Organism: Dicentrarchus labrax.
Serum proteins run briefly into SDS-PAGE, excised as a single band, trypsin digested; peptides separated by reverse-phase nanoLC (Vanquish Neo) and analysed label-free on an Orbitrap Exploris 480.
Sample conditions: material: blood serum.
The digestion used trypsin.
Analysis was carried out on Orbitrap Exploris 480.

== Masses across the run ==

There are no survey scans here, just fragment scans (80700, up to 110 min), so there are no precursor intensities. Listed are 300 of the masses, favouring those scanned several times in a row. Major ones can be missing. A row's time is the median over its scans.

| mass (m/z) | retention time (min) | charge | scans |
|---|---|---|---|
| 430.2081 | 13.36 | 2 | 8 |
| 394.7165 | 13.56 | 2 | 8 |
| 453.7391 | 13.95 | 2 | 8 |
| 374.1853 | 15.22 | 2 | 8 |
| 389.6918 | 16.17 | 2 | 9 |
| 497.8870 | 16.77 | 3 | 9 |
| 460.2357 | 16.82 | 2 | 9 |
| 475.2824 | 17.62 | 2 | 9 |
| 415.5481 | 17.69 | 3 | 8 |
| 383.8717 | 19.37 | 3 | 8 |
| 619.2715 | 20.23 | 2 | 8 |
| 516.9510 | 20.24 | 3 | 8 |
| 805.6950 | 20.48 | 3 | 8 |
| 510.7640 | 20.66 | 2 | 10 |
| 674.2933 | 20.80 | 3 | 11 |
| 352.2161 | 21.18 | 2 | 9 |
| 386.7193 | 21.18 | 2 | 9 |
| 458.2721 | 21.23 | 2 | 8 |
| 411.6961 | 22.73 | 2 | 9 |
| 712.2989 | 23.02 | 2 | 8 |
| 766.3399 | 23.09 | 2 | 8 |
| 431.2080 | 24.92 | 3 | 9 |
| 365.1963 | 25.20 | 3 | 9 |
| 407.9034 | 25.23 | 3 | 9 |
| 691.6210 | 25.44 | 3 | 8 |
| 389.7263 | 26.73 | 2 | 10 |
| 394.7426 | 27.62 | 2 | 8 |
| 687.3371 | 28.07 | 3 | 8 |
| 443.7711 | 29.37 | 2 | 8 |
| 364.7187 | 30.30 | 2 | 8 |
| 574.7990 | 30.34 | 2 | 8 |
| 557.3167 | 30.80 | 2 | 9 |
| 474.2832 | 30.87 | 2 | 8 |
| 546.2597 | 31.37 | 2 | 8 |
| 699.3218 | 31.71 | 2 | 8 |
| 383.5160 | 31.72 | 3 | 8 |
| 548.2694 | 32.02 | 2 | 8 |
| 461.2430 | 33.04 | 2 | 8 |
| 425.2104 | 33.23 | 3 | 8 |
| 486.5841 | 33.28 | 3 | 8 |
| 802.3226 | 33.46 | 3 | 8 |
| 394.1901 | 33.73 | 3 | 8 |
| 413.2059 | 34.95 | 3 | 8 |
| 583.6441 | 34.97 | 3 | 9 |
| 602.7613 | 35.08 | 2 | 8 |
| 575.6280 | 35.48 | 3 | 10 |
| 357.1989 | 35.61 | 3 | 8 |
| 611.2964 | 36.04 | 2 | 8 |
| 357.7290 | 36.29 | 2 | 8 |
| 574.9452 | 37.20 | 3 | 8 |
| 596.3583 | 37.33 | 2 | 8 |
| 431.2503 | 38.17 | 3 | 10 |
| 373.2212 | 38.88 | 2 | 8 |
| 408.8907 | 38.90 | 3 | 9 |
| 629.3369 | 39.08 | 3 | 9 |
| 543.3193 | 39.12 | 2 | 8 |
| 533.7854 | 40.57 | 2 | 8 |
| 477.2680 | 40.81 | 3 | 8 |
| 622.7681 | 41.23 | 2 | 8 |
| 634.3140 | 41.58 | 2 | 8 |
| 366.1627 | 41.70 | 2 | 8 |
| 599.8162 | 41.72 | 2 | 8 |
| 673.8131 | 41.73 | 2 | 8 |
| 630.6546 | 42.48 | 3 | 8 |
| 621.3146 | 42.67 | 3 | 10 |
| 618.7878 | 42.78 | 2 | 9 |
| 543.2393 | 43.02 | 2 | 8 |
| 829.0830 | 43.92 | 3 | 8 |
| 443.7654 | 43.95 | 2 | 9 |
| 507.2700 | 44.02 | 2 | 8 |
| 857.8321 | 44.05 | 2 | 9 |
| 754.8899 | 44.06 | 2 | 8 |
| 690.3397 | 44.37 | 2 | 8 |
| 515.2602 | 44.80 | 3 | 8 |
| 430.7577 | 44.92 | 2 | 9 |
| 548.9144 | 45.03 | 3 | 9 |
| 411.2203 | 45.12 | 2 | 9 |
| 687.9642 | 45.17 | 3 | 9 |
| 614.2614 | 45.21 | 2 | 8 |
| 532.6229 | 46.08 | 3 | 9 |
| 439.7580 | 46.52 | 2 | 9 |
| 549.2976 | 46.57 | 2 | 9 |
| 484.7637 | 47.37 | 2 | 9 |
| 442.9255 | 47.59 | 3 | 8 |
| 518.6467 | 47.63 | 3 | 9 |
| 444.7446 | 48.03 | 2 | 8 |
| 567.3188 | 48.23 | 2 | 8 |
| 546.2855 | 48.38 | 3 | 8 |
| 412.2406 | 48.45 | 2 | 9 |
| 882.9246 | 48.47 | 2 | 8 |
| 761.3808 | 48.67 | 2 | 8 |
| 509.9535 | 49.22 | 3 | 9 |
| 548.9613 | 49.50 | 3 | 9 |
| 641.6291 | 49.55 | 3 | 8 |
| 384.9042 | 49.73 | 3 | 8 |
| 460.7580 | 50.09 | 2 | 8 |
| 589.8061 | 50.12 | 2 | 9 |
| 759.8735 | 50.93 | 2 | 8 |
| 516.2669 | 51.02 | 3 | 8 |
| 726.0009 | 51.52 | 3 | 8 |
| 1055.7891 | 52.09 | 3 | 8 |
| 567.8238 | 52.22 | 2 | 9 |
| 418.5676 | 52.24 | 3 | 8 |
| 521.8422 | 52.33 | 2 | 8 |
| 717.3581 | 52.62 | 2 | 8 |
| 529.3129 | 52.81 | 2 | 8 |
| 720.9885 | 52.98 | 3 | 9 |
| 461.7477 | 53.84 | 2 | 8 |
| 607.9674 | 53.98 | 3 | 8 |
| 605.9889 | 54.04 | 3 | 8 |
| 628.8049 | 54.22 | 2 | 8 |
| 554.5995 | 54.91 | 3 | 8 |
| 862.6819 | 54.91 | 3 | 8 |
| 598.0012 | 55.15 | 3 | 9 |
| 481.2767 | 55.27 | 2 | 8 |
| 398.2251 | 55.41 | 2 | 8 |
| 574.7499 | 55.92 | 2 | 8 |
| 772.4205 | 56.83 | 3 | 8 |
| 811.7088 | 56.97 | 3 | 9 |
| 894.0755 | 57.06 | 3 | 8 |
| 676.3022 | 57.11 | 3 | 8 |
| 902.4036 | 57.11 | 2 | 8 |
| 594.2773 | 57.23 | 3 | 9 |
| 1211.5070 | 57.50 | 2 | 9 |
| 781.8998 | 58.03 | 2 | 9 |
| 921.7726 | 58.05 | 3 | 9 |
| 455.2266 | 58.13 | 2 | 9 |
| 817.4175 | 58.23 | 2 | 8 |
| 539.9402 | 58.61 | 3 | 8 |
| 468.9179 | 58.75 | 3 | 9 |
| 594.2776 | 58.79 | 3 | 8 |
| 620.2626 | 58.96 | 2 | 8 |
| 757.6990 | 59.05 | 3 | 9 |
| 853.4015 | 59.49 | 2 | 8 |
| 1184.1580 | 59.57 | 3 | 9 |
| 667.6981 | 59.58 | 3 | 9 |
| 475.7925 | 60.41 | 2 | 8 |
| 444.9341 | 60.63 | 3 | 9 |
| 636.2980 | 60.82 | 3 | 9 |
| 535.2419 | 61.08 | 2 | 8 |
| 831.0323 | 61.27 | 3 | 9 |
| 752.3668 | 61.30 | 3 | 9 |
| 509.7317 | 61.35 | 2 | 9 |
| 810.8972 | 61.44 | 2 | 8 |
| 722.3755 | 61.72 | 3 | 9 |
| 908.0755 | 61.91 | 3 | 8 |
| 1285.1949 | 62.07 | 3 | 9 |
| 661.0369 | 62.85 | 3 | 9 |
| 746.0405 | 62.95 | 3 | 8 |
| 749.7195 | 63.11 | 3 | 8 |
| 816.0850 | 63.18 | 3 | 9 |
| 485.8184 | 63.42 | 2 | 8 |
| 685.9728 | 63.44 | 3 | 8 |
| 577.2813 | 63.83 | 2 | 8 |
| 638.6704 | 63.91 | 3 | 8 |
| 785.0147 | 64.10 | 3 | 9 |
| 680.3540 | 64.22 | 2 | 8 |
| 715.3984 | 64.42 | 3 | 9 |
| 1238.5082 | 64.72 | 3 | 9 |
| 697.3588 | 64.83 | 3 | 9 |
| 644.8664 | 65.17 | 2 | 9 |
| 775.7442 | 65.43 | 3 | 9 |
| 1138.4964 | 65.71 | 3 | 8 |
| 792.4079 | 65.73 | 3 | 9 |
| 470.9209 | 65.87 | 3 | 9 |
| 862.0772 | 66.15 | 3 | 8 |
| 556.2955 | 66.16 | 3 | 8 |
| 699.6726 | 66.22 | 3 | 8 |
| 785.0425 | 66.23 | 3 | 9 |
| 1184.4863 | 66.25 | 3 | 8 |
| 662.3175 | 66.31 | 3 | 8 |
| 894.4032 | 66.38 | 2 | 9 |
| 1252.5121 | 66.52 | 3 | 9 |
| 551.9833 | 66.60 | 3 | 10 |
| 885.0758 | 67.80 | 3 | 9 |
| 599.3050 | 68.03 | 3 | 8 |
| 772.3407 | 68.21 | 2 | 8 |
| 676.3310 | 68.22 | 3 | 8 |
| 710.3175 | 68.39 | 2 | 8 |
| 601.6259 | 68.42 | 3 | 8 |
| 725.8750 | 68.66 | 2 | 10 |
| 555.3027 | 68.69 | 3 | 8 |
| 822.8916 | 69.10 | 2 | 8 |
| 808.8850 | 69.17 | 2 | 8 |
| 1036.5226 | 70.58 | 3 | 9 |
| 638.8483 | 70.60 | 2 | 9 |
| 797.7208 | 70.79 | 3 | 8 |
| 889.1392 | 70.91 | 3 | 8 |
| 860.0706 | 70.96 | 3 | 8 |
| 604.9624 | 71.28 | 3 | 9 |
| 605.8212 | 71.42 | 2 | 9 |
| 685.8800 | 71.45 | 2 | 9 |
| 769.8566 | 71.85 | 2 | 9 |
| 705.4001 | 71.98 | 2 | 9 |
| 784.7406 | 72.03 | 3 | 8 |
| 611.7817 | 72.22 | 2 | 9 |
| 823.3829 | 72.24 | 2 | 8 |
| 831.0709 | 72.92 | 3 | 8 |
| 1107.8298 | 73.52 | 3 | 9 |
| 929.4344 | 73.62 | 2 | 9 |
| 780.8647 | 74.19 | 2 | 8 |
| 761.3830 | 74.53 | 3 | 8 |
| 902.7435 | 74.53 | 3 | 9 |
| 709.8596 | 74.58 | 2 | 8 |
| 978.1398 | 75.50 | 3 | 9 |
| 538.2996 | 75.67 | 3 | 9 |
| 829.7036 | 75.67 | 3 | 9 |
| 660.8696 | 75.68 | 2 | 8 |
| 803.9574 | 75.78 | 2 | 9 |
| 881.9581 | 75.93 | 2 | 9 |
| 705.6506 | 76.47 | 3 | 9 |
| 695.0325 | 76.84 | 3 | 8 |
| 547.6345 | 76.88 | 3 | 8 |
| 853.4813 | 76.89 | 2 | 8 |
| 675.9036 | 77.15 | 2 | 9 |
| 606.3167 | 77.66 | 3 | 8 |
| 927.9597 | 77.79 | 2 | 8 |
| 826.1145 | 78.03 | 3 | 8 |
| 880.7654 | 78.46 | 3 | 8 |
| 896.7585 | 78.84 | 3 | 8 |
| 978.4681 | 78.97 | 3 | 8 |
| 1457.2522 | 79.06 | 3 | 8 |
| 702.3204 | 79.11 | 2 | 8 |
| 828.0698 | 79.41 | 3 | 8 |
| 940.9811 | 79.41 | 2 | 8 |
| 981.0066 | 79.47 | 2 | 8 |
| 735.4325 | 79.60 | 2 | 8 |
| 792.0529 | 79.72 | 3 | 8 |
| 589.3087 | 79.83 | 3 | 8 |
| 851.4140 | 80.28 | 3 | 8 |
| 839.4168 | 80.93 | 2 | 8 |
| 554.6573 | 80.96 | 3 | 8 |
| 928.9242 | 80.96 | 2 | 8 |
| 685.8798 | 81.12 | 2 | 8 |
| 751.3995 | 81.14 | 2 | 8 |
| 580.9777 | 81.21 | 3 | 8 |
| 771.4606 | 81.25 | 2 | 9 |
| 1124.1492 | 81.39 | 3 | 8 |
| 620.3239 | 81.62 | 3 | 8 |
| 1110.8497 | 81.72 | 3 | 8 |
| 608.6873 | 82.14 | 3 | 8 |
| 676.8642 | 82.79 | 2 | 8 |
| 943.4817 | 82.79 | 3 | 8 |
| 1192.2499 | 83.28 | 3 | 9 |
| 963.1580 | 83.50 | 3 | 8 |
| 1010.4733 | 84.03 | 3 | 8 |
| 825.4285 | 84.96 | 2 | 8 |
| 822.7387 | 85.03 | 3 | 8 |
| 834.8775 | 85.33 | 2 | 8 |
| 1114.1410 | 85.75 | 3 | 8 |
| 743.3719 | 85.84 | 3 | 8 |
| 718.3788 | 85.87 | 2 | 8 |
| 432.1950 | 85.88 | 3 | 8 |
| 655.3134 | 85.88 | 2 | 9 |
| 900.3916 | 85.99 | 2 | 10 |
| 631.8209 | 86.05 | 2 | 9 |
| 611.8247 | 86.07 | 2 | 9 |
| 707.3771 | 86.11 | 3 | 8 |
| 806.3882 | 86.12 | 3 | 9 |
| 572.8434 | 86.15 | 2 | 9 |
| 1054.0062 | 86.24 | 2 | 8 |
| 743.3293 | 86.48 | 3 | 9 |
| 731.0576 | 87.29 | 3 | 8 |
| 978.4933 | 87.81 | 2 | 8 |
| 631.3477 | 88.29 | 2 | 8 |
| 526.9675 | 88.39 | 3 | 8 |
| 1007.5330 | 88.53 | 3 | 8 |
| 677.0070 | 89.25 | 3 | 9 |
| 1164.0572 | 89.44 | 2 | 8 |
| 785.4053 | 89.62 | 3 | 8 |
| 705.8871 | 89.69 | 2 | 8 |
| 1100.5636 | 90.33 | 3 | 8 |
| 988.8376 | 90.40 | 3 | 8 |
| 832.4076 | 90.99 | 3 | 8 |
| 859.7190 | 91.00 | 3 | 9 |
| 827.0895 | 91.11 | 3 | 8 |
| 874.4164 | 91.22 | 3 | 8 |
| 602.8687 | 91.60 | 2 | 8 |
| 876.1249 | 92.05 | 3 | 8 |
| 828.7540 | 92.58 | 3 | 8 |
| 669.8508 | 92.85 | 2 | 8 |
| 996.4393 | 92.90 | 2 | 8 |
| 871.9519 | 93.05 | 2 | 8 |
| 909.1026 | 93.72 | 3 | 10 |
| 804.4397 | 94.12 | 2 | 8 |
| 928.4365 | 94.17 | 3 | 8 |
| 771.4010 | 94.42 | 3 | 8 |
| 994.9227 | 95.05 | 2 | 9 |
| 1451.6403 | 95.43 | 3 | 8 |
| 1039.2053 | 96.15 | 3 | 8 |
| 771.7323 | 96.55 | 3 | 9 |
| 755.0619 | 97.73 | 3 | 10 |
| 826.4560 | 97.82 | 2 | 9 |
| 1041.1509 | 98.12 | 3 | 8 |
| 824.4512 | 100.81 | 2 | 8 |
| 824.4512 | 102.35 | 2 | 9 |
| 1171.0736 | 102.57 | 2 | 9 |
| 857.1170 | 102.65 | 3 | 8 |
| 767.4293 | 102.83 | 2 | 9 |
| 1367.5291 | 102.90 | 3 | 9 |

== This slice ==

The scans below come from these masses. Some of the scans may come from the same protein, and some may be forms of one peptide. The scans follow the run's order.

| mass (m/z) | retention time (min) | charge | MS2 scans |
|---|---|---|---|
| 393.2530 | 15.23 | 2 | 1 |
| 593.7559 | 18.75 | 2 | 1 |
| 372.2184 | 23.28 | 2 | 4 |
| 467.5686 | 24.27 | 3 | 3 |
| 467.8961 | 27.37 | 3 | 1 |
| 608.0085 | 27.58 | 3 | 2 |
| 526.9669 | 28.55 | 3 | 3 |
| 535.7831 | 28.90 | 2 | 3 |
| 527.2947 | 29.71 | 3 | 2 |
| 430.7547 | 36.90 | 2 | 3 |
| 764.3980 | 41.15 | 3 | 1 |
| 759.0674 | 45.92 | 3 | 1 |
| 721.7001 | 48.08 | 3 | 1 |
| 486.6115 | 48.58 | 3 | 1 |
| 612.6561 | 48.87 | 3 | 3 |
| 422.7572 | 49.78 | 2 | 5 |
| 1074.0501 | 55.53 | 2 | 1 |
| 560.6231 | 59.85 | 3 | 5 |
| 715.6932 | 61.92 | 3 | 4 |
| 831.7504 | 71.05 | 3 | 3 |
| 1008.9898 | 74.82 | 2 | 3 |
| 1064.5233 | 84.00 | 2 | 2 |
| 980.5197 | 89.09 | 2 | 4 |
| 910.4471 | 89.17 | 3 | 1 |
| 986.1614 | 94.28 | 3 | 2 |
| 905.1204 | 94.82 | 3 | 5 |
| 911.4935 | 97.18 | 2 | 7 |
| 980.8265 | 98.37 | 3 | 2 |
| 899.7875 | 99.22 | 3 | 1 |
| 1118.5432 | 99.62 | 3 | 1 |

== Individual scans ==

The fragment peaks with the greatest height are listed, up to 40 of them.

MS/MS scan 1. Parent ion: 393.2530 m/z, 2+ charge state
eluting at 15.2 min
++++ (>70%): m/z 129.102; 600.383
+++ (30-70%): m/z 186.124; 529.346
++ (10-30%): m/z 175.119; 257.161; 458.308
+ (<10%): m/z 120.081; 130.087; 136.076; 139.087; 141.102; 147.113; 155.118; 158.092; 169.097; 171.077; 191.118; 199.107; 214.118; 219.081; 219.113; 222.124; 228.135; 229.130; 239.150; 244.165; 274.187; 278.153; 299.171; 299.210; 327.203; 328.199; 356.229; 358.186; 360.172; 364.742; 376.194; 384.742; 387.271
Candidate sequences:
  GKAAAIVR (prob. 99%)
Protein: Inter-alpha-trypsin inhibitor heavy chain 2 (itih2, A0A8C4NZU9)
Labelled peaks:
158.09,y(1)-NH3
169.10,b(2)-NH3
175.12,y(1)
186.12,b(2)
191.12,b(5)-H2O(2+)
214.12,int AAA
239.15,b(3)-H2O
257.16,b(3)
274.19,y(2)
327.20,int AAAI
328.20,b(4)
356.23,y(7)-NH3(2+)
364.74,y(7)(2+)
384.74,precursor-NH3(2+)
387.27,y(3)
458.31,y(4)
529.35,y(5)
600.38,y(6)

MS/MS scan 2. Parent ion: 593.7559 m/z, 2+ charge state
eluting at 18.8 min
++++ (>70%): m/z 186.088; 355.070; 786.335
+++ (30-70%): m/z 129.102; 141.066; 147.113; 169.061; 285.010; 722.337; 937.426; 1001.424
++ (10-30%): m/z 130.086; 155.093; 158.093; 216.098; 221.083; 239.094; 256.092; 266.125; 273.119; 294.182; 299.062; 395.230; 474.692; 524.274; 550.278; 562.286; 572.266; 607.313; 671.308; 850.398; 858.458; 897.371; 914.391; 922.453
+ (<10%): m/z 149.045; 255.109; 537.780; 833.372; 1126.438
Candidate sequences:
  ANSQDM[+15.9949]ETFK (prob. 99%)
Protein: Inter-alpha-trypsin inhibitor heavy chain 2 (itih2, A0A8C4NZU9)
Labelled peaks:
129.10,y(1)-H2O
130.09,y(1)-NH3
147.11,y(1)
158.09,a(2)
169.06,b(2)-NH3
186.09,b(2)
216.10,int SQ
255.11,b(3)-H2O
256.09,b(3)-NH3
273.12,b(3)
294.18,y(2)
395.23,y(3)
524.27,y(4)
607.31,y(5)-CH4SO
671.31,y(5)
722.34,y(6)-CH4SO
786.34,y(6)
850.40,y(7)-CH4SO
897.37,y(7)-NH3
914.39,y(7)
937.43,y(8)-CH4SO
1001.42,y(8)

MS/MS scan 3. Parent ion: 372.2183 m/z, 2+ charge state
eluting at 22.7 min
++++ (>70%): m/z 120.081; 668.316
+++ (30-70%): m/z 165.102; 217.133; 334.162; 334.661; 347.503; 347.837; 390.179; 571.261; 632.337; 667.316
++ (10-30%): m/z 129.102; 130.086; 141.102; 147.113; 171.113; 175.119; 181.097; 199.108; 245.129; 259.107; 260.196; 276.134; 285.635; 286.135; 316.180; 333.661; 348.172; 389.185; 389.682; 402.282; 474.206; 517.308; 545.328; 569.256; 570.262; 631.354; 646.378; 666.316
Candidate sequences:
  PTVGEIK (prob. 60%)
Protein: Inter-alpha-trypsin inhibitor heavy chain 2 (itih2, A0A8C4NZU9), if the peptide is right
Labelled peaks:
129.10,y(1)-H2O
130.09,y(1)-NH3
147.11,y(1)
171.11,a(2)
181.10,b(2)-H2O
199.11,b(2)
260.20,y(2)
545.33,y(5)
646.38,y(6)

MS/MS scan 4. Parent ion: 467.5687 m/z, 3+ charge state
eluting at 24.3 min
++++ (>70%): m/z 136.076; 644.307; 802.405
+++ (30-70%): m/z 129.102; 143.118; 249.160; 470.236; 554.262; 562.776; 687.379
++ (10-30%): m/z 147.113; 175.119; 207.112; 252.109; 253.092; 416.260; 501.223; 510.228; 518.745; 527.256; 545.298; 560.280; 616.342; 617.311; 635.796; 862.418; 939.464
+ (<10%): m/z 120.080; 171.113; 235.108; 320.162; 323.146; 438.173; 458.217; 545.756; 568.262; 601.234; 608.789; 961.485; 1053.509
Candidate sequences:
  IYANHDAAEQLR (prob. 99%)
Protein: Inter-alpha-trypsin inhibitor heavy chain 2 (itih2, A0A8C4NZU9)
Labelled peaks:
136.08,imm Y
175.12,y(1)
207.11,int YA-CO
235.11,int YA
249.16,a(2)
252.11,int NH
253.09,int HD
323.15,int ANH
416.26,y(3)
438.17,int ANHD
470.24,y(8)(2+)
518.75,y(9)-NH3(2+)
527.26,y(9)(2+)
554.26,y(10)-NH3(2+)
562.78,y(10)(2+)
616.34,y(5)
635.80,y(11)-NH3(2+)
644.31,y(11)(2+)
687.38,y(6)
802.41,y(7)
939.46,y(8)
1053.51,y(9)

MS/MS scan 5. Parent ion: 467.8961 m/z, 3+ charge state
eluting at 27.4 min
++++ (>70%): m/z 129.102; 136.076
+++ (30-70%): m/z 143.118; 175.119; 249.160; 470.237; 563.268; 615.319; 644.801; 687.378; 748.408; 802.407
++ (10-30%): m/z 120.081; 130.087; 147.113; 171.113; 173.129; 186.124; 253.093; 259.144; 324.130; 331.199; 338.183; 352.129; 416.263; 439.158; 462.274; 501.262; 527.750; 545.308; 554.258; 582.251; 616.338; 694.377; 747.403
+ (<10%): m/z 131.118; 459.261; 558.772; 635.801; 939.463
Compared with scan 4, this peptide measures about 0.98 Da heavier. Recurring here: that scan's y(1), y(3), y(5), y(6), y(7), y(8) and y(8)(2+). Moved by the same mass, divided by the ion's charge: that scan's y(9)(2+) to 527.75, y(10)(2+) to 563.27, y(11)(2+) to 644.80.
Candidate sequences:
  IYAN[+0.9840]HDAAEQLR (prob. 99%)
Protein: Inter-alpha-trypsin inhibitor heavy chain 2 (itih2, A0A8C4NZU9)
Labelled peaks:
136.08,imm Y
175.12,y(1)
249.16,a(2)
253.09,int N[+0.9840]H
259.14,b(2)-H2O
324.13,int AN[+0.9840]H
416.26,y(3)
439.16,int AN[+0.9840]HD
470.24,y(8)(2+)
527.75,y(9)(2+)
545.31,y(4)
554.26,y(10)-H2O(2+)
563.27,y(10)(2+)
616.34,y(5)
635.80,y(11)-H2O(2+)
644.80,y(11)(2+)
687.38,y(6)
802.41,y(7)
939.46,y(8)

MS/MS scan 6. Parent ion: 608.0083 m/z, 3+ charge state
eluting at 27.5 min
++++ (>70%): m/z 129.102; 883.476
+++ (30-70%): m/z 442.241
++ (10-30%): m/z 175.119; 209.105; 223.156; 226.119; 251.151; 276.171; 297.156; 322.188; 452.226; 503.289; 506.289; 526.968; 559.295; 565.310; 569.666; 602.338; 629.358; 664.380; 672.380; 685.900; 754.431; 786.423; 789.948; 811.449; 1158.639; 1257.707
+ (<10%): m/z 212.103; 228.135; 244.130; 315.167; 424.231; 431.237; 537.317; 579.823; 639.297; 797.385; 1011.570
Candidate sequences:
  DKAHIVFKPNLQQQR (prob. 99%)
Protein: Inter-alpha-trypsin inhibitor heavy chain 2 (itih2, A0A8C4NZU9)
Labelled peaks:
175.12,y(1)
209.11,int AH
212.10,int PN
223.16,int HI-CO
226.12,b(2)-H2O
228.14,int NL
244.13,b(2)
251.15,int HI
276.17,int FK
297.16,b(3)-H2O
315.17,b(3)
322.19,int AHI
424.23,a(4)
431.24,y(3)
442.24,y(7)(2+)
452.23,b(4)
503.29,y(12)(3+)
506.29,y(8)(2+)
526.97,y(13)(3+)
537.32,a(5)
559.30,y(4)
565.31,b(5)
569.67,y(14)(3+)
579.82,y(9)(2+)
602.34,precursor-NH3(3+)
629.36,y(10)(2+)
664.38,b(6)
672.38,y(5)
685.90,y(11)(2+)
754.43,y(12)(2+)
786.42,y(6)
789.95,y(13)(2+)
811.45,b(7)
883.48,y(7)
1011.57,y(8)
1158.64,y(9)
1257.71,y(10)

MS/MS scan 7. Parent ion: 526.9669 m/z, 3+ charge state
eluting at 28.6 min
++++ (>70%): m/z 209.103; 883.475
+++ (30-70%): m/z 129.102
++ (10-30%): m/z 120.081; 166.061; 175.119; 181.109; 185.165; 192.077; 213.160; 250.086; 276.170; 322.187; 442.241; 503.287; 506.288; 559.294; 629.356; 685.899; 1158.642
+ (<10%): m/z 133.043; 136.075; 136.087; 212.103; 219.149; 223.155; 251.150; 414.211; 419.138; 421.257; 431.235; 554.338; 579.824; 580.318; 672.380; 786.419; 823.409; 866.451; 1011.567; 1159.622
Relative to scan 6, this peptide measures about 243.12 Da lighter. Recurring here: that scan's y(7)(2+), y(8), y(8)(2+), y(9), y(9)(2+), y(10)(2+), y(11)(2+) and y(12)(3+). Shifted by that mass: scan 6's b(4) to 209.10 (b(2) here), b(5) to 322.19 (b(3) here), b(6) to 421.26 (b(4) here).
Candidate sequences:
  AHIVFKPNLQQQR (prob. 99%)
Protein: Inter-alpha-trypsin inhibitor heavy chain 2 (itih2, A0A8C4NZU9)
Labelled peaks:
120.08,imm F
175.12,y(1)
181.11,a(2)
185.17,int IV-CO
209.10,b(2)
212.10,int PN
213.16,int IV
223.16,int HI-CO
251.15,int HI
276.17,int FK
322.19,b(3)
414.21,y(3)-NH3
421.26,b(4)
431.24,y(3)
442.24,y(7)(2+)
503.29,y(12)(3+)
506.29,y(8)(2+)
559.29,y(4)
579.82,y(9)(2+)
629.36,y(10)(2+)
672.38,y(5)
685.90,y(11)(2+)
786.42,y(6)
866.45,y(7)-NH3
883.48,y(7)
1011.57,y(8)
1158.64,y(9)

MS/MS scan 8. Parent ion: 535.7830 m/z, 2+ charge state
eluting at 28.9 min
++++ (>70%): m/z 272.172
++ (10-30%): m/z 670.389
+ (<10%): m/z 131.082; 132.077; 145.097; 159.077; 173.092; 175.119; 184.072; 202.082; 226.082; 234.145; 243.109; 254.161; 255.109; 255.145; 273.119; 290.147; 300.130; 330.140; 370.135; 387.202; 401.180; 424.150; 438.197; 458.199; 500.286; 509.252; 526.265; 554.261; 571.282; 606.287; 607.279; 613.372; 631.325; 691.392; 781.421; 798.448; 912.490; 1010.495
Candidate sequences:
  ASNQGLIDPR (prob. 99%)
Protein: Inter-alpha-trypsin inhibitor heavy chain 2 (itih2, A0A8C4NZU9)
Labelled peaks:
131.08,a(2)
159.08,b(2)
175.12,y(1)
184.07,int SN-H2O
202.08,int SN
243.11,int NQ
254.16,y(2)-H2O
255.11,b(3)-H2O
255.15,y(2)-NH3
272.17,y(2)
273.12,b(3)
300.13,int NQG
330.14,int SNQ
387.20,y(3)
401.18,b(4)
458.20,b(5)
500.29,y(4)
554.26,b(6)-NH3
571.28,b(6)
613.37,y(5)
670.39,y(6)
781.42,y(7)-NH3
798.45,y(7)
912.49,y(8)

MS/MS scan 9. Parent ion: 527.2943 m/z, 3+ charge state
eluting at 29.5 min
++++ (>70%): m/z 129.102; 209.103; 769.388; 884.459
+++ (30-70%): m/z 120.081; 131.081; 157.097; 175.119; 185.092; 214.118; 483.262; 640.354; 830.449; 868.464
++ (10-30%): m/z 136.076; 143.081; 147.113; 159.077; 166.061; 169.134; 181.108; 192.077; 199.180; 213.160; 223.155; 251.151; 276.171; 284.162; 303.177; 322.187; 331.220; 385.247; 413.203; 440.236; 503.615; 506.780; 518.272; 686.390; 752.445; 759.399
Candidate sequences:
  AHIVFKPNLQQ[+0.9840]QR (prob. 45%)
  AHIVFKPN[+0.9840]LQQQR (prob. 25%)
  AHIVFKPNLQ[+0.9840]QQR (prob. 20%)
Protein: Inter-alpha-trypsin inhibitor heavy chain 2 (itih2, A0A8C4NZU9)
Labelled peaks under the best match:
120.08,imm F
175.12,y(1)
181.11,a(2)
209.10,b(2)
303.18,y(2)
322.19,b(3)
503.62,y(12)(3+)
506.78,y(8)(2+)
686.39,y(11)(2+)
884.46,y(7)

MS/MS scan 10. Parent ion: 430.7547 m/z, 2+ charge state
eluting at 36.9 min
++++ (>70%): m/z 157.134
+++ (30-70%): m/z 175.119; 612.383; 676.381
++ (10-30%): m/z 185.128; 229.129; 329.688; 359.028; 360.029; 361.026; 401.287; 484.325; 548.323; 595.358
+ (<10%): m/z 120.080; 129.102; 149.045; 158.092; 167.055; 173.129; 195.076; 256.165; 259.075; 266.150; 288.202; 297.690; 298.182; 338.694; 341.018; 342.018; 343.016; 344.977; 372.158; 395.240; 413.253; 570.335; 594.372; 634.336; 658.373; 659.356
Candidate sequences:
  AIQM[+15.9949]LLR (prob. 99%)
Protein: Inter-alpha-trypsin inhibitor heavy chain 2 (itih2, A0A8C4NZU9)
Labelled peaks:
157.13,a(2)
158.09,y(1)-NH3
175.12,y(1)
185.13,b(2)
266.15,y(4)-NH3(2+)
288.20,y(2)
338.69,y(5)(2+)
395.24,y(6)(2+)
401.29,y(3)
484.33,y(4)-CH4SO
548.32,y(4)
612.38,y(5)-CH4SO
659.36,y(5)-NH3
676.38,y(5)

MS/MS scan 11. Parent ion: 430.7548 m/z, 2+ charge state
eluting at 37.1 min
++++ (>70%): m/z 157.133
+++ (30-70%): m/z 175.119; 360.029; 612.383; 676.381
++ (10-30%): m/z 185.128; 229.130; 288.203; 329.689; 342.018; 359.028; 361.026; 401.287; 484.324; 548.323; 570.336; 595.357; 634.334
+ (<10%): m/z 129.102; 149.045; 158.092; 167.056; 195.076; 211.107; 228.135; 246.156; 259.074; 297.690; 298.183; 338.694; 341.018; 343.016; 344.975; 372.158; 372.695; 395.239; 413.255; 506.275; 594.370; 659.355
The same precursor as scan 10 and at about the same time. Recurring here: scan 10's b(2), y(1), y(2), y(3), y(4), y(5), y(5)(2+) and y(6)(2+).
Candidate sequences:
  AIQM[+15.9949]LLR (prob. 99%)
Protein: Inter-alpha-trypsin inhibitor heavy chain 2 (itih2, A0A8C4NZU9)
Labelled peaks:
157.13,a(2)
158.09,y(1)-NH3
175.12,y(1)
185.13,b(2)
288.20,y(2)
338.69,y(5)(2+)
395.24,y(6)(2+)
401.29,y(3)
484.32,y(4)-CH4SO
548.32,y(4)
612.38,y(5)-CH4SO
659.36,y(5)-NH3
676.38,y(5)

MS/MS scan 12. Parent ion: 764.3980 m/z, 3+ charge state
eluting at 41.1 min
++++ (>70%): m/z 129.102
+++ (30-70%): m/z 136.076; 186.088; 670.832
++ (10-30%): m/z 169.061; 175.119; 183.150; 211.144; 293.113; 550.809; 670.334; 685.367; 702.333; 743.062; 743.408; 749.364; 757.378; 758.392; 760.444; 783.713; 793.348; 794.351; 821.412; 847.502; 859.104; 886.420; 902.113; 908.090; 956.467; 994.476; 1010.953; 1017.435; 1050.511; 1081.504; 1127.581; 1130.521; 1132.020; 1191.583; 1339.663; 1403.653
Candidate sequences:
  KYIQNIKPN[+0.9840]GGTNINEALM[+15.9949]R (prob. 85%)
Protein: Inter-alpha-trypsin inhibitor heavy chain 2 (itih2, A0A8C4NZU9)
Labelled peaks:
136.08,imm Y
175.12,y(1)
550.81,b(9)(2+)
670.33,y(13)-CH4SO(2+)
685.37,y(6)-CH4SO
702.33,y(13)(2+)
743.06,precursor-CH4SO(3+)
743.41,b(6)-NH3
749.36,y(6)
757.38,y(14)-H2O(2+)
758.39,precursor-H2O(3+)
760.44,b(6)
1050.51,b(19)-NH3(2+)
1127.58,y(11)-CH4SO
1191.58,y(11)
1339.66,y(13)-CH4SO
1403.65,y(13)

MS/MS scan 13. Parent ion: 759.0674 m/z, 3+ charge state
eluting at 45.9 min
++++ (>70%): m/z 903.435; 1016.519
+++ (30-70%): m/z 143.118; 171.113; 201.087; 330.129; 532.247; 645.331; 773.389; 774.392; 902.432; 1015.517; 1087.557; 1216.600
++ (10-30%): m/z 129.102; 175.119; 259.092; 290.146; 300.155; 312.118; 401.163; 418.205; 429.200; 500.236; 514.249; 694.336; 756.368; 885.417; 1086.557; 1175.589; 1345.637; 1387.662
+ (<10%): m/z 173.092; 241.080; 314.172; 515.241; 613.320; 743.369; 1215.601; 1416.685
Relative to scan 12, the neutral mass is about 15.99 Da lighter. The peaks in common include scan 12's y(1). Moved by the same mass, divided by the ion's charge: that scan's y(11) to 1175.59, y(13) to 1387.66, y(13)(2+) to 694.34.
Candidate sequences:
  KYIQNIKPN[+0.9840]GGTNINEALMR (prob. 55%)
Protein: Inter-alpha-trypsin inhibitor heavy chain 2 (itih2, A0A8C4NZU9), if the peptide is right
Labelled peaks:
175.12,y(1)
694.34,y(13)(2+)
1175.59,y(11)
1387.66,y(13)

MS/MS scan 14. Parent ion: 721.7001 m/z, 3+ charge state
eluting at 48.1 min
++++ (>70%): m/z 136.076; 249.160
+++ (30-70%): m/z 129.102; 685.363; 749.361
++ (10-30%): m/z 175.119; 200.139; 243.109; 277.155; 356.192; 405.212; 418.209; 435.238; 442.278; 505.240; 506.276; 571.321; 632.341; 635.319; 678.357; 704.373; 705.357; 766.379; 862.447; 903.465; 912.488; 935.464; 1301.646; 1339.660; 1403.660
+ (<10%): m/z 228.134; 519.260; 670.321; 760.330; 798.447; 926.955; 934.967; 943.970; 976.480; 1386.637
Against scan 12, the neutral mass is about 128.09 Da lighter. Recurring here: scan 12's y(1), y(6) and y(13). Moved by the same mass: that scan's b(6) to 632.34 (b(5) here).
Candidate sequences:
  YIQNIKPN[+0.9840]GGTNINEALM[+15.9949]R (prob. 90%)
Protein: Inter-alpha-trypsin inhibitor heavy chain 2 (itih2, A0A8C4NZU9)
Labelled peaks:
136.08,imm Y
175.12,y(1)
200.14,int NI-CO
228.13,int NI
243.11,int QN
249.16,a(2)
277.16,b(2)
356.19,int IQN
405.21,b(3)
418.21,y(3)-NH3
435.24,y(3)
442.28,y(4)-CH4SO
506.28,y(4)
519.26,b(4)
571.32,y(5)-CH4SO
632.34,b(5)
635.32,y(5)
685.36,y(6)-CH4SO
749.36,y(6)
766.38,y(14)(2+)
798.45,y(7)-CH4SO
862.45,y(7)
912.49,y(8)-CH4SO
934.97,y(17)-H2O(2+)
935.46,y(17)-NH3(2+)
943.97,y(17)(2+)
976.48,y(8)
1301.65,b(12)
1339.66,y(13)-CH4SO
1386.64,y(13)-NH3
1403.66,y(13)

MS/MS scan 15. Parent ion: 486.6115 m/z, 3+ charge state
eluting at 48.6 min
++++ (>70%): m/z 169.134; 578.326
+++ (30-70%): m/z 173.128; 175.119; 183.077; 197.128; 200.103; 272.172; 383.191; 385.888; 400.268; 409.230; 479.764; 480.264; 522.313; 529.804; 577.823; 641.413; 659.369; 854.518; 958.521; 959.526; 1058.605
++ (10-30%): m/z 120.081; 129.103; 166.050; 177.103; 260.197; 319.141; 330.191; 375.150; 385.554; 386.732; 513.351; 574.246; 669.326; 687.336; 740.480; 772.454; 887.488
Candidate sequences:
  AQSIGFNVQIPKR (prob. 99%)
Protein: Inter-alpha-trypsin inhibitor heavy chain 2 (itih2, A0A8C4NZU9)
Labelled peaks:
120.08,imm F
175.12,y(1)
183.08,b(2)-NH3
200.10,b(2)
319.14,int GFN
383.19,b(4)-NH3
400.27,y(3)
513.35,y(4)
529.80,y(9)(2+)
641.41,y(5)
740.48,y(6)
854.52,y(7)
1058.61,y(9)

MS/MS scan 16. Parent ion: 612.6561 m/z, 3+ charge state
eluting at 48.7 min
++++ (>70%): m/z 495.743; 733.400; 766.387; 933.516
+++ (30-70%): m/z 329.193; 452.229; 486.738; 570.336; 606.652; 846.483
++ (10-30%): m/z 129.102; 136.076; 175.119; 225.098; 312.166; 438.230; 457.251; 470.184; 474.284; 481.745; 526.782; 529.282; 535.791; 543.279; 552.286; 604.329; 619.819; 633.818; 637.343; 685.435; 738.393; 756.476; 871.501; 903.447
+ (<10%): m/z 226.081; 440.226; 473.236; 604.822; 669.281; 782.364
Candidate sequences:
  RLGFYEHSLYLQPGR (prob. 99%)
Protein: Inter-alpha-trypsin inhibitor heavy chain 2 (itih2, A0A8C4NZU9)
Labelled peaks:
136.08,imm Y
175.12,y(1)
225.10,int HS
312.17,y(3)-NH3
329.19,y(3)
440.23,y(4)-NH3
452.23,b(7)(2+)
457.25,y(4)
474.28,b(4)
486.74,b(8)-H2O(2+)
495.74,b(8)(2+)
526.78,y(9)-H2O(2+)
535.79,y(9)(2+)
543.28,b(9)-H2O(2+)
552.29,b(9)(2+)
570.34,y(5)
606.65,precursor-H2O(3+)
633.82,b(10)(2+)
637.34,b(5)
733.40,y(6)
738.39,a(6)
766.39,b(6)
846.48,y(7)
903.45,b(7)
933.52,y(8)

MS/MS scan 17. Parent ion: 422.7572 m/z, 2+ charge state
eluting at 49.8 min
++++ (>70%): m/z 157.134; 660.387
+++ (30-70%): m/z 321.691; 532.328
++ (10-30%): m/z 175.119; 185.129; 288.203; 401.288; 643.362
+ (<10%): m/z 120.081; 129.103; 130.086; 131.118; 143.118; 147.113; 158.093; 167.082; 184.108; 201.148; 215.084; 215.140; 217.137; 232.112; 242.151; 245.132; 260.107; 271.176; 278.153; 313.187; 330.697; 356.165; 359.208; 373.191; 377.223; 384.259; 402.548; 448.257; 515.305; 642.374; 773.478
Against scan 10, this peptide measures about 16.00 Da lighter. Recurring here: scan 10's b(2), y(1), y(2) and y(3). Shifted by that mass, divided by the ion's charge: that scan's y(4) to 532.33, y(5) to 660.39, y(5)(2+) to 330.70.
Candidate sequences:
  AIQMLLR (prob. 99%)
Protein: Inter-alpha-trypsin inhibitor heavy chain 2 (itih2, A0A8C4NZU9)
Labelled peaks:
157.13,a(2)
158.09,y(1)-NH3
175.12,y(1)
185.13,b(2)
217.14,int ML-CO
232.11,int QM-CO
242.15,int IQ
245.13,int ML
260.11,int QM
271.18,y(2)-NH3
288.20,y(2)
313.19,b(3)
330.70,y(5)(2+)
373.19,int IQM
384.26,y(3)-NH3
401.29,y(3)
515.31,y(4)-NH3
532.33,y(4)
643.36,y(5)-NH3
660.39,y(5)
773.48,y(6)

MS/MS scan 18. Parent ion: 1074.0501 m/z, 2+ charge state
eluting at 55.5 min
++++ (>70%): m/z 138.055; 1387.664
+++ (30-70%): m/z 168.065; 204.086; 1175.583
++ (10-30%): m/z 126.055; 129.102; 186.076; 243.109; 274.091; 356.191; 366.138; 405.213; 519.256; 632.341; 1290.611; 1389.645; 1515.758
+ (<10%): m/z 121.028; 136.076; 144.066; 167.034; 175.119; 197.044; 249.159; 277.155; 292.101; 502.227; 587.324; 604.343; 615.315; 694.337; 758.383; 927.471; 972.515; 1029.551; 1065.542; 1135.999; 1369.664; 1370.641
Compared with scan 14, the neutral mass is about 15.99 Da lighter. The peaks in common include that scan's b(2), b(3), b(4), b(5) and y(1). Shifted by that mass, divided by the ion's charge: that scan's y(13) to 1387.66, y(14)(2+) to 758.38.
Candidate sequences:
  YIQNIKPN[+0.9840]GGTNINEALMR (prob. 99%)
Protein: Inter-alpha-trypsin inhibitor heavy chain 2 (itih2, A0A8C4NZU9)
Labelled peaks:
136.08,imm Y
175.12,y(1)
243.11,int QN
249.16,a(2)
277.16,b(2)
356.19,int IQN
405.21,b(3)
502.23,b(4)-NH3
519.26,b(4)
604.34,a(5)
615.32,b(5)-NH3
632.34,b(5)
694.34,y(13)(2+)
758.38,y(14)(2+)
927.47,y(17)-NH3(2+)
972.52,b(8)
1065.54,precursor-NH3(2+)
1175.58,y(11)
1290.61,y(12)
1369.66,y(13)-H2O
1370.64,y(13)-NH3
1387.66,y(13)
1515.76,y(14)

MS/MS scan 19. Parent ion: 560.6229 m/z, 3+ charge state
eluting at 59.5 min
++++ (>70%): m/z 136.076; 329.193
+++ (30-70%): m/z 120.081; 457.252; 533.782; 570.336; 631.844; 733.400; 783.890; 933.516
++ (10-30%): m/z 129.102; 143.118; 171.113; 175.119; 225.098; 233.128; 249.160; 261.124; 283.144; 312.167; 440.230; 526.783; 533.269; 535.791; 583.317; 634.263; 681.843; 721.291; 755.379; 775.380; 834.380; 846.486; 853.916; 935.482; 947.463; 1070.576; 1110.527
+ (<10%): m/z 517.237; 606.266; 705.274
Compared with scan 16, the neutral mass is about 156.10 Da lighter. Recurring here: scan 16's y(1), y(3), y(4), y(5), y(6), y(7), y(8) and y(9)(2+).
Candidate sequences:
  LGFYEHSLYLQPGR (prob. 99%)
Protein: Inter-alpha-trypsin inhibitor heavy chain 2 (itih2, A0A8C4NZU9)
Labelled peaks:
120.08,imm F
136.08,imm Y
143.12,a(2)
171.11,b(2)
175.12,y(1)
225.10,int HS
312.17,y(3)-NH3
329.19,y(3)
440.23,y(4)-NH3
457.25,y(4)
526.78,y(9)-H2O(2+)
535.79,y(9)(2+)
570.34,y(5)
681.84,y(11)(2+)
733.40,y(6)
755.38,y(12)(2+)
775.38,y(13)-NH3(2+)
783.89,y(13)(2+)
834.38,b(7)
846.49,y(7)
933.52,y(8)
947.46,b(8)
1070.58,y(9)
1110.53,b(9)

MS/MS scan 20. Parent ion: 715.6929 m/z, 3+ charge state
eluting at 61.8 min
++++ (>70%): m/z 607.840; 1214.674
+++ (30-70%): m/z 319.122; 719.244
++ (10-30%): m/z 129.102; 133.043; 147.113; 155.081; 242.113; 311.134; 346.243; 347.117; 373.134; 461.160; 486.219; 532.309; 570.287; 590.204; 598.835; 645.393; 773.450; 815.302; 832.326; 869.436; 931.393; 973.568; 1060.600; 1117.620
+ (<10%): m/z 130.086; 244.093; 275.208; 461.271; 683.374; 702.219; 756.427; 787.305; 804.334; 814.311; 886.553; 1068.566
Candidate sequences:
  C[+57.0215]WNEELVPGSSIQIADAKK (prob. 99%)
Protein: Inter-alpha-trypsin inhibitor heavy chain 2 (itih2, A0A8C4NZU9)
Labelled peaks:
129.10,y(1)-H2O
130.09,y(1)-NH3
133.04,a(1)
147.11,y(1)
155.08,int PG
242.11,int PGS
244.09,int NE
275.21,y(2)
319.12,a(2)
346.24,y(3)
347.12,b(2)
373.13,int NEE
461.16,b(3)
461.27,y(4)
486.22,int NEEL
532.31,y(5)
570.29,int PGSSIQ
590.20,b(4)
598.84,y(12)-H2O(2+)
607.84,y(12)(2+)
645.39,y(6)
702.22,b(5)-NH3
719.24,b(5)
756.43,y(7)-NH3
773.45,y(7)
804.33,a(6)
814.31,b(6)-H2O
815.30,b(6)-NH3
832.33,b(6)
931.39,b(7)
973.57,y(9)
1060.60,y(10)
1117.62,y(11)
1214.67,y(12)

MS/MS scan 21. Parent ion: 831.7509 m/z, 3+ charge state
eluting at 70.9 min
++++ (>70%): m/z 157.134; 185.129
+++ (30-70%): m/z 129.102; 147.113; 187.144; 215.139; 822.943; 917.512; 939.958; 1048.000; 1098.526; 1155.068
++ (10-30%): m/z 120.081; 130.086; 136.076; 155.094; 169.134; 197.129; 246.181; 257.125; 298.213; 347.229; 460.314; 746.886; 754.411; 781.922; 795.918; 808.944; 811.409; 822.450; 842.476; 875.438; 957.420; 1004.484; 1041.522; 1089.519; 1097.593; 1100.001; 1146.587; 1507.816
Candidate sequences:
  AILTSEEQEDFEAIRGEDITVK (prob. 99%)
Protein: Inter-alpha-trypsin inhibitor heavy chain 2 (itih2, A0A8C4NZU9)
Labelled peaks:
120.08,imm F
129.10,y(1)-H2O
130.09,y(1)-NH3
147.11,y(1)
157.13,a(2)
185.13,b(2)
187.14,int LT-CO
197.13,int LT-H2O
215.14,int LT
246.18,y(2)
298.21,b(3)
347.23,y(3)
460.31,y(4)
746.89,y(13)(2+)
811.41,y(14)(2+)
875.44,y(15)(2+)
917.51,y(8)
939.96,y(16)(2+)
1004.48,y(17)(2+)
1048.00,y(18)(2+)
1089.52,y(19)-H2O(2+)
1098.53,y(19)(2+)
1155.07,y(20)(2+)

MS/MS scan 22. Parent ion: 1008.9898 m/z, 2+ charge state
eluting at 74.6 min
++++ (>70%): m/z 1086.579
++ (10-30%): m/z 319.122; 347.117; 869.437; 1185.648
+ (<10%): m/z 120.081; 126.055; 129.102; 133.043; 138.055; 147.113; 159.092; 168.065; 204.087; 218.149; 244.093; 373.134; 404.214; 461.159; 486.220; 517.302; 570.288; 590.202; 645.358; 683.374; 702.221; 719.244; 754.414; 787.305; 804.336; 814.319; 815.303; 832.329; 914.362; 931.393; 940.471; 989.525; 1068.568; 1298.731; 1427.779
Relative to scan 20, this peptide measures about 128.09 Da lighter. Shared peaks include scan 20's b(2), b(3), b(4), b(5), b(6), b(7) and y(1). Shifted by that mass: that scan's y(3) to 218.15 (y(2) here), y(5) to 404.21 (y(4) here), y(6) to 517.30 (y(5) here), y(7) to 645.36 (y(6) here), y(11) to 989.53 (y(10) here).
Candidate sequences:
  C[+57.0215]WNEELVPGSSIQIADAK (prob. 99%)
Protein: Inter-alpha-trypsin inhibitor heavy chain 2 (itih2, A0A8C4NZU9)
Labelled peaks:
129.10,y(1)-H2O
133.04,a(1)
147.11,y(1)
159.09,imm W
218.15,y(2)
244.09,int NE
319.12,a(2)
347.12,b(2)
373.13,int NEE
404.21,y(4)
461.16,b(3)
486.22,int NEEL
517.30,y(5)
570.29,int PGSSIQ
590.20,b(4)
645.36,y(6)
702.22,b(5)-NH3
719.24,b(5)
804.34,a(6)
814.32,b(6)-H2O
815.30,b(6)-NH3
832.33,b(6)
931.39,b(7)
989.53,y(10)
1068.57,y(11)-H2O
1086.58,y(11)
1185.65,y(12)
1298.73,y(13)
1427.78,y(14)

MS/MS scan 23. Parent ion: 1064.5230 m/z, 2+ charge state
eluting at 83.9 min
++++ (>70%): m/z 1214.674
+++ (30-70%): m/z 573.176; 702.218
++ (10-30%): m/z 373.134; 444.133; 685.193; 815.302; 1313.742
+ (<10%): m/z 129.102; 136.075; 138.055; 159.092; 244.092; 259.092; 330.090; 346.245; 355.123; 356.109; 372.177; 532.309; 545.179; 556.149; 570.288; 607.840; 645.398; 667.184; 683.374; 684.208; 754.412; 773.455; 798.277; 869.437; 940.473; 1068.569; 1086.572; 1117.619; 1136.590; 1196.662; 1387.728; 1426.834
Relative to scan 20, this peptide measures about 17.03 Da lighter. Shared peaks include that scan's y(3), y(5), y(6), y(7), y(11), y(12) and y(12)(2+). Moved by the same mass: that scan's b(2) to 330.09, b(3) to 444.13, b(4) to 573.18, b(5) to 702.22, b(6) to 815.30.
Candidate sequences:
  C[+39.9949]WNEELVPGSSIQIADAKK (prob. 75%)
Protein: Inter-alpha-trypsin inhibitor heavy chain 2 (itih2, A0A8C4NZU9), if the peptide is right
Labelled peaks:
129.10,y(1)-H2O
159.09,imm W
244.09,int NE
259.09,int EE
330.09,b(2)
346.25,y(3)
355.12,int NEE-H2O
372.18,int EEL
373.13,int NEE
444.13,b(3)
532.31,y(5)
545.18,a(4)
556.15,b(4)-NH3
570.29,int PGSSIQ
573.18,b(4)
607.84,y(12)(2+)
645.40,y(6)
684.21,b(5)-H2O
685.19,b(5)-NH3
702.22,b(5)
773.46,y(7)
798.28,b(6)-NH3
815.30,b(6)
1117.62,y(11)
1196.66,y(12)-H2O
1214.67,y(12)
1313.74,y(13)
1426.83,y(14)

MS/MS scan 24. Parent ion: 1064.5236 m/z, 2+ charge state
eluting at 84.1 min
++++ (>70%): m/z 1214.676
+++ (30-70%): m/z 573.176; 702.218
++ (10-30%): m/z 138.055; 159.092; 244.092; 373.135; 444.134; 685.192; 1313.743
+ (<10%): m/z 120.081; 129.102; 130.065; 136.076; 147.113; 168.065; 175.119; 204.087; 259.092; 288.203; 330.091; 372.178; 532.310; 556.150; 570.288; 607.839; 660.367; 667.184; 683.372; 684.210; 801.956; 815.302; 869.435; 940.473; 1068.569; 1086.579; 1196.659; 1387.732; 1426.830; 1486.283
Candidate sequences:
  C[+39.9949]WNEELVPGSSIQIADAKK (prob. 40%)
Protein: Inter-alpha-trypsin inhibitor heavy chain 2 (itih2, A0A8C4NZU9), if the peptide is right
Labelled peaks:
129.10,y(1)-H2O
147.11,y(1)
159.09,imm W
244.09,int NE
259.09,int EE
330.09,b(2)
372.18,int EEL
373.14,int NEE
444.13,b(3)
532.31,y(5)
556.15,b(4)-NH3
570.29,int PGSSIQ
573.18,b(4)
607.84,y(12)(2+)
684.21,b(5)-H2O
685.19,b(5)-NH3
702.22,b(5)
815.30,b(6)
1196.66,y(12)-H2O
1214.68,y(12)
1313.74,y(13)
1426.83,y(14)

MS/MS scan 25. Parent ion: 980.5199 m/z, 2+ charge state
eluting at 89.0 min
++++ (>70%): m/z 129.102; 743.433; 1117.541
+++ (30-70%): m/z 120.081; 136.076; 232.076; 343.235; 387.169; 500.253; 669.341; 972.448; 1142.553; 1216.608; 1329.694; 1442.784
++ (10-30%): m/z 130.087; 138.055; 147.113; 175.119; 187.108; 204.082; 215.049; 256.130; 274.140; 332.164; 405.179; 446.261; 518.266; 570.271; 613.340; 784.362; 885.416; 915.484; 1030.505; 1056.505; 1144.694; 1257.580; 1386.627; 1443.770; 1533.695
Candidate sequences:
  SVSMIILVSDGDPTVGEIK (prob. 99%)
Protein: Inter-alpha-trypsin inhibitor heavy chain 2 (itih2, A0A8C4NZU9)
Labelled peaks:
129.10,y(1)-H2O
130.09,y(1)-NH3
147.11,y(1)
187.11,b(2)
256.13,b(3)-H2O
274.14,b(3)
332.16,int SMI
387.17,b(4)-H2O
405.18,b(4)
446.26,y(4)
500.25,b(5)-H2O
518.27,b(5)
613.34,b(6)-H2O
743.43,y(7)
915.48,y(9)
1030.51,y(10)
1117.54,y(11)
1216.61,y(12)
1329.69,y(13)
1442.78,y(14)

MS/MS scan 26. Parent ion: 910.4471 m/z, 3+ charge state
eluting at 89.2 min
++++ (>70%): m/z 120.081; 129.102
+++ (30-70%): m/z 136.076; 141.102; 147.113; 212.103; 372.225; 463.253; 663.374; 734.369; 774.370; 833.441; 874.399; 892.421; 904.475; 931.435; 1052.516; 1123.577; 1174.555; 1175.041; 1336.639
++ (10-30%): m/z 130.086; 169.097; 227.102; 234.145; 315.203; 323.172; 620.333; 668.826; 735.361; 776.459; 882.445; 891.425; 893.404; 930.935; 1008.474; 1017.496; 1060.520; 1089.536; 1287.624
Candidate sequences:
  GITM[+15.9949]VQTPSTLGEQFAEM[+15.9949]ISLTQSK (prob. 90%)
Protein: Inter-alpha-trypsin inhibitor heavy chain 2 (itih2, A0A8C4NZU9)
Labelled peaks:
120.08,imm F
129.10,y(1)-H2O
130.09,y(1)-NH3
147.11,y(1)
234.15,y(2)
463.25,y(4)
663.37,y(6)
776.46,y(7)
891.43,y(16)-NH3(2+)
1052.52,y(9)
1123.58,y(10)
1336.64,y(24)(2+)

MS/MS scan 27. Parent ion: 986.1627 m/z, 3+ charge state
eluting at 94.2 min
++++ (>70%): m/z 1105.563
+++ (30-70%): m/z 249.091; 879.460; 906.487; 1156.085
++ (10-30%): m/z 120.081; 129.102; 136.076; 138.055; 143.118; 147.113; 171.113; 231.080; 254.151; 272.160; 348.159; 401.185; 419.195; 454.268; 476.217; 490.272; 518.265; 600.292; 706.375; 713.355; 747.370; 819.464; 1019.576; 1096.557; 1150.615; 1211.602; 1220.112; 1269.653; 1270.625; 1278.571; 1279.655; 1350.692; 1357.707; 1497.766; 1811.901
Candidate sequences:
  GITM[+15.9949]VQTPSTLGEQFAEMISLTQSKDK (prob. 99%)
Protein: Inter-alpha-trypsin inhibitor heavy chain 2 (itih2, A0A8C4NZU9)
Labelled peaks:
120.08,imm F
129.10,y(1)-H2O
143.12,a(2)
147.11,y(1)
171.11,b(2)
231.08,int TM[+15.9949]-H2O
249.09,int TM[+15.9949]
254.15,b(3)-H2O
272.16,b(3)
348.16,int TM[+15.9949]V
401.19,b(4)-H2O
419.20,b(4)
454.27,b(5)-CH4SO
476.22,int TM[+15.9949]VQ
490.27,a(5)
518.27,b(5)
706.38,y(6)
747.37,b(7)
819.46,y(7)
906.49,y(8)
1019.58,y(9)
1096.56,y(20)-H2O(2+)
1105.56,y(20)(2+)
1150.62,y(10)
1156.09,y(21)(2+)
1211.60,y(22)-NH3(2+)
1220.11,y(22)(2+)
1269.65,y(23)(2+)
1279.66,y(11)
1350.69,y(12)
1497.77,y(13)
1811.90,y(16)

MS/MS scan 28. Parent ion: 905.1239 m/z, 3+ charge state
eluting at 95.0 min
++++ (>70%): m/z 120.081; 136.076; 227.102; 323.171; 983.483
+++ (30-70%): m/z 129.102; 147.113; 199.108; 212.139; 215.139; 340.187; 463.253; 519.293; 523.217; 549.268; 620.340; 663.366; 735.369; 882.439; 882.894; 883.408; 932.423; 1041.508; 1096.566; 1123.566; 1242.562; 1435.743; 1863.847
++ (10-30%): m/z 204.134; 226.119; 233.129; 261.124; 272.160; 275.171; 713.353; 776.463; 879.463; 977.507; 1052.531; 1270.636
Relative to scan 26, the neutral mass is about 15.97 Da lighter. Shared peaks include that scan's y(1), y(4), y(6), y(9) and y(10).
Candidate sequences:
  GITMVQTPSTLGEQFAEM[+15.9949]ISLTQSK (prob. 90%)
Protein: Inter-alpha-trypsin inhibitor heavy chain 2 (itih2, A0A8C4NZU9)
Labelled peaks:
120.08,imm F
129.10,y(1)-H2O
147.11,y(1)
272.16,b(3)
463.25,y(4)
663.37,y(6)
983.48,y(18)-NH3(2+)
1052.53,y(9)
1123.57,y(10)
1270.64,y(11)

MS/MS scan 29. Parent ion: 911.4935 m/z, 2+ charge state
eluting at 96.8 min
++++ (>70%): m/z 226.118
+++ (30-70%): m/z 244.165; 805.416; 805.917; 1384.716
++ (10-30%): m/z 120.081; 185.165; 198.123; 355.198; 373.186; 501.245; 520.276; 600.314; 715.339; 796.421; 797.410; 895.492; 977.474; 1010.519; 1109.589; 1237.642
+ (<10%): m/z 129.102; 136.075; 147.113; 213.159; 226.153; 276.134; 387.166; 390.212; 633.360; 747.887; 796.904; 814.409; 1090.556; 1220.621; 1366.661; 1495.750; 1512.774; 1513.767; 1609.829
Candidate sequences:
  LVPQFQVDVYIFEPK (prob. 99%)
Protein: Inter-alpha-trypsin inhibitor heavy chain 2 (itih2, A0A8C4NZU9)
Labelled peaks:
120.08,imm F
129.10,y(1)-H2O
136.08,imm Y
147.11,y(1)
185.17,a(2)
198.12,int PQ-CO
213.16,b(2)
226.12,int PQ
226.15,y(2)-H2O
244.17,y(2)
276.13,int QF
355.20,y(3)-H2O
373.19,int PQF
501.25,int PQFQ
520.28,y(4)
600.31,int PQFQV
633.36,y(5)
715.34,int PQFQVD
747.89,y(12)-H2O(2+)
796.42,y(6)
796.90,y(13)-NH3(2+)
805.42,y(13)(2+)
805.92,y(13)(2+) iso1
895.49,y(7)
1010.52,y(8)
1109.59,y(9)
1220.62,y(10)-NH3
1237.64,y(10)
1384.72,y(11)
1495.75,y(12)-NH3
1512.77,y(12)
1513.77,y(12) iso1
1609.83,y(13)

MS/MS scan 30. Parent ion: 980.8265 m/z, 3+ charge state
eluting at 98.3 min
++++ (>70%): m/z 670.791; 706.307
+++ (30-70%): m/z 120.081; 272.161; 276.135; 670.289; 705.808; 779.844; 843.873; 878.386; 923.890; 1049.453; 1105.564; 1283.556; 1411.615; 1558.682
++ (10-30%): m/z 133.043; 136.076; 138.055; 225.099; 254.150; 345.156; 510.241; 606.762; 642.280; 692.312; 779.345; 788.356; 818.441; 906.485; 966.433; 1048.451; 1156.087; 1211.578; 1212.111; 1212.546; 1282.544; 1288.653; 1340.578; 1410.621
Relative to scan 27, this peptide measures about 16.01 Da lighter. Recurring here: scan 27's b(3), y(8), y(20)(2+) and y(21)(2+).
Candidate sequences:
  GITMVQTPSTLGEQFAEMISLTQSKDK (prob. 60%)
Protein: Inter-alpha-trypsin inhibitor heavy chain 2 (itih2, A0A8C4NZU9), if the peptide is right
Labelled peaks:
120.08,imm F
254.15,b(3)-H2O
272.16,b(3)
906.49,y(8)
1105.56,y(20)(2+)
1156.09,y(21)(2+)
1211.58,y(22)-NH3(2+)

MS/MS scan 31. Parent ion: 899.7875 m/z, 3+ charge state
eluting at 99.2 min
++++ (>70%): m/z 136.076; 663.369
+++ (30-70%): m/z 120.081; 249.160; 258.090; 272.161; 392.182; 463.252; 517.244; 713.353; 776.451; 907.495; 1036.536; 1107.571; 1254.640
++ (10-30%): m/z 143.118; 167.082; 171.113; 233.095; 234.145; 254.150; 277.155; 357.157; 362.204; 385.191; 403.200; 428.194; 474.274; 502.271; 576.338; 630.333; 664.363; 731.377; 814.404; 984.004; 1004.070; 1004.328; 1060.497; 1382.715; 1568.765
Against scan 28, the neutral mass is about 16.01 Da lighter. Shared peaks include that scan's b(3), y(4) and y(6). Moved by the same mass: that scan's y(9) to 1036.54, y(10) to 1107.57, y(11) to 1254.64.
Candidate sequences:
  GITMVQTPSTLGEQFAEMISLTQSK (prob. 99%)
Protein: Inter-alpha-trypsin inhibitor heavy chain 2 (itih2, A0A8C4NZU9)
Labelled peaks:
120.08,imm F
143.12,a(2)
171.11,b(2)
233.10,int TM
234.15,y(2)
254.15,b(3)-H2O
272.16,b(3)
362.20,y(3)
385.19,b(4)-H2O
403.20,b(4)
463.25,y(4)
474.27,a(5)
502.27,b(5)
576.34,y(5)
630.33,b(6)
663.37,y(6)
731.38,b(7)
776.45,y(7)
907.50,y(8)
1036.54,y(9)
1107.57,y(10)
1254.64,y(11)
1568.77,y(14)

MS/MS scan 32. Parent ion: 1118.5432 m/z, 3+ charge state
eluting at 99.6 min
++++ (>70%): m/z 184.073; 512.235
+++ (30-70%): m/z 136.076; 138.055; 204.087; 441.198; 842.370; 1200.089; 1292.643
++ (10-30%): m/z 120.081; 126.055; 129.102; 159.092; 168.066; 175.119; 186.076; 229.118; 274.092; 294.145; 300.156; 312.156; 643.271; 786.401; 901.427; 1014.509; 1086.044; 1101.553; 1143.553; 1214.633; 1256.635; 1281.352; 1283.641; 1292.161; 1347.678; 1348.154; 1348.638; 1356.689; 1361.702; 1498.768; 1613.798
Candidate sequences:
  [-17.0265]-QTVEAMQAILDDLTIDDHFSIIDFNHNVR (prob. 99%)
Protein: Inter-alpha-trypsin inhibitor heavy chain 2 (itih2, A0A8C4NZU9)
Labelled peaks:
120.08,imm F
175.12,y(1)
229.12,int VE
294.15,b(3)-H2O
300.16,int VEA
312.16,b(3)
441.20,b(4)
512.24,b(5)
643.27,b(6)
786.40,y(6)
842.37,b(8)
901.43,y(7)
1014.51,y(8)
1086.04,y(18)(2+)
1143.55,y(19)(2+)
1200.09,y(20)(2+)
1214.63,y(10)
1256.64,y(21)(2+)
1283.64,y(22)-NH3(2+)
1292.16,y(22)(2+)
1347.68,y(23)-NH3(2+)
1361.70,y(11)
1498.77,y(12)
1613.80,y(13)

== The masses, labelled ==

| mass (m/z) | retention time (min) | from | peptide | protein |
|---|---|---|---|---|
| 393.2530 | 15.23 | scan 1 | GKAAAIVR | itih2 |
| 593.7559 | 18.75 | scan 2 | ANSQDM[+15.9949]ETFK | itih2 |
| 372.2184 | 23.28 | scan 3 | PTVGEIK (uncertain) | itih2, if the peptide is right |
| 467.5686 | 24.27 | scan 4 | IYANHDAAEQLR | itih2 |
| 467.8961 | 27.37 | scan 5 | IYAN[+0.9840]HDAAEQLR | itih2 |
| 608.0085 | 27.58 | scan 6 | DKAHIVFKPNLQQQR | itih2 |
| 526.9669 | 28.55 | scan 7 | AHIVFKPNLQQQR | itih2 |
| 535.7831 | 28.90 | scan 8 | ASNQGLIDPR | itih2 |
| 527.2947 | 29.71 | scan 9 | AHIVFKPNLQQ[+0.9840]QR (site uncertain) | itih2 |
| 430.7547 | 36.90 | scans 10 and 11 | AIQM[+15.9949]LLR | itih2 |
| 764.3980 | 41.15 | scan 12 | KYIQNIKPN[+0.9840]GGTNINEALM[+15.9949]R | itih2 |
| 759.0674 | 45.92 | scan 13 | KYIQNIKPN[+0.9840]GGTNINEALMR (uncertain) | itih2, if the peptide is right |
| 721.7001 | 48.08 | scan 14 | YIQNIKPN[+0.9840]GGTNINEALM[+15.9949]R | itih2 |
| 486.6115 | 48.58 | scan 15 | AQSIGFNVQIPKR | itih2 |
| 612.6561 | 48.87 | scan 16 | RLGFYEHSLYLQPGR | itih2 |
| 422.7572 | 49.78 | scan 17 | AIQMLLR | itih2 |
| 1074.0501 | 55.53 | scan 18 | YIQNIKPN[+0.9840]GGTNINEALMR | itih2 |
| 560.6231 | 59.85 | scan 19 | LGFYEHSLYLQPGR | itih2 |
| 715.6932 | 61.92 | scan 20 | C[+57.0215]WNEELVPGSSIQIADAKK | itih2 |
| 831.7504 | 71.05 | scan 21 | AILTSEEQEDFEAIRGEDITVK | itih2 |
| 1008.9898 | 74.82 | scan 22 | C[+57.0215]WNEELVPGSSIQIADAK | itih2 |
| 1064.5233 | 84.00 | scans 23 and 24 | C[+39.9949]WNEELVPGSSIQIADAKK (uncertain) | itih2, if the peptide is right |
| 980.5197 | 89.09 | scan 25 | SVSMIILVSDGDPTVGEIK | itih2 |
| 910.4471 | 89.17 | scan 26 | GITM[+15.9949]VQTPSTLGEQFAEM[+15.9949]ISLTQSK | itih2 |
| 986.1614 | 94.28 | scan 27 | GITM[+15.9949]VQTPSTLGEQFAEMISLTQSKDK | itih2 |
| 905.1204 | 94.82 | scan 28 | GITMVQTPSTLGEQFAEM[+15.9949]ISLTQSK | itih2 |
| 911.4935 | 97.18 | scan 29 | LVPQFQVDVYIFEPK | itih2 |
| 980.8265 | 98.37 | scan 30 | GITMVQTPSTLGEQFAEMISLTQSKDK (uncertain) | itih2, if the peptide is right |
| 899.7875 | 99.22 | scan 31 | GITMVQTPSTLGEQFAEMISLTQSK | itih2 |
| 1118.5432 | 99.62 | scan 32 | [-17.0265]-QTVEAMQAILDDLTIDDHFSIIDFNHNVR | itih2 |

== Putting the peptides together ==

- Scans 1, 2, 4, 5, 6, 7, 8, 9, 10, 11, 12, 14, 15, 16, 17, 18, 19, 20, 21, 22, 25, 26, 27, 28, 29, 31 and 32: 20 peptides of Inter-alpha-trypsin inhibitor heavy chain 2 (itih2, A0A8C4NZU9). These scans cover residues 59-80, 108-120, 156-173, 197-266, 335-437 and 483-494 of its 960 residues. Scans 3, 13, 23, 24 and 30 may belong here too.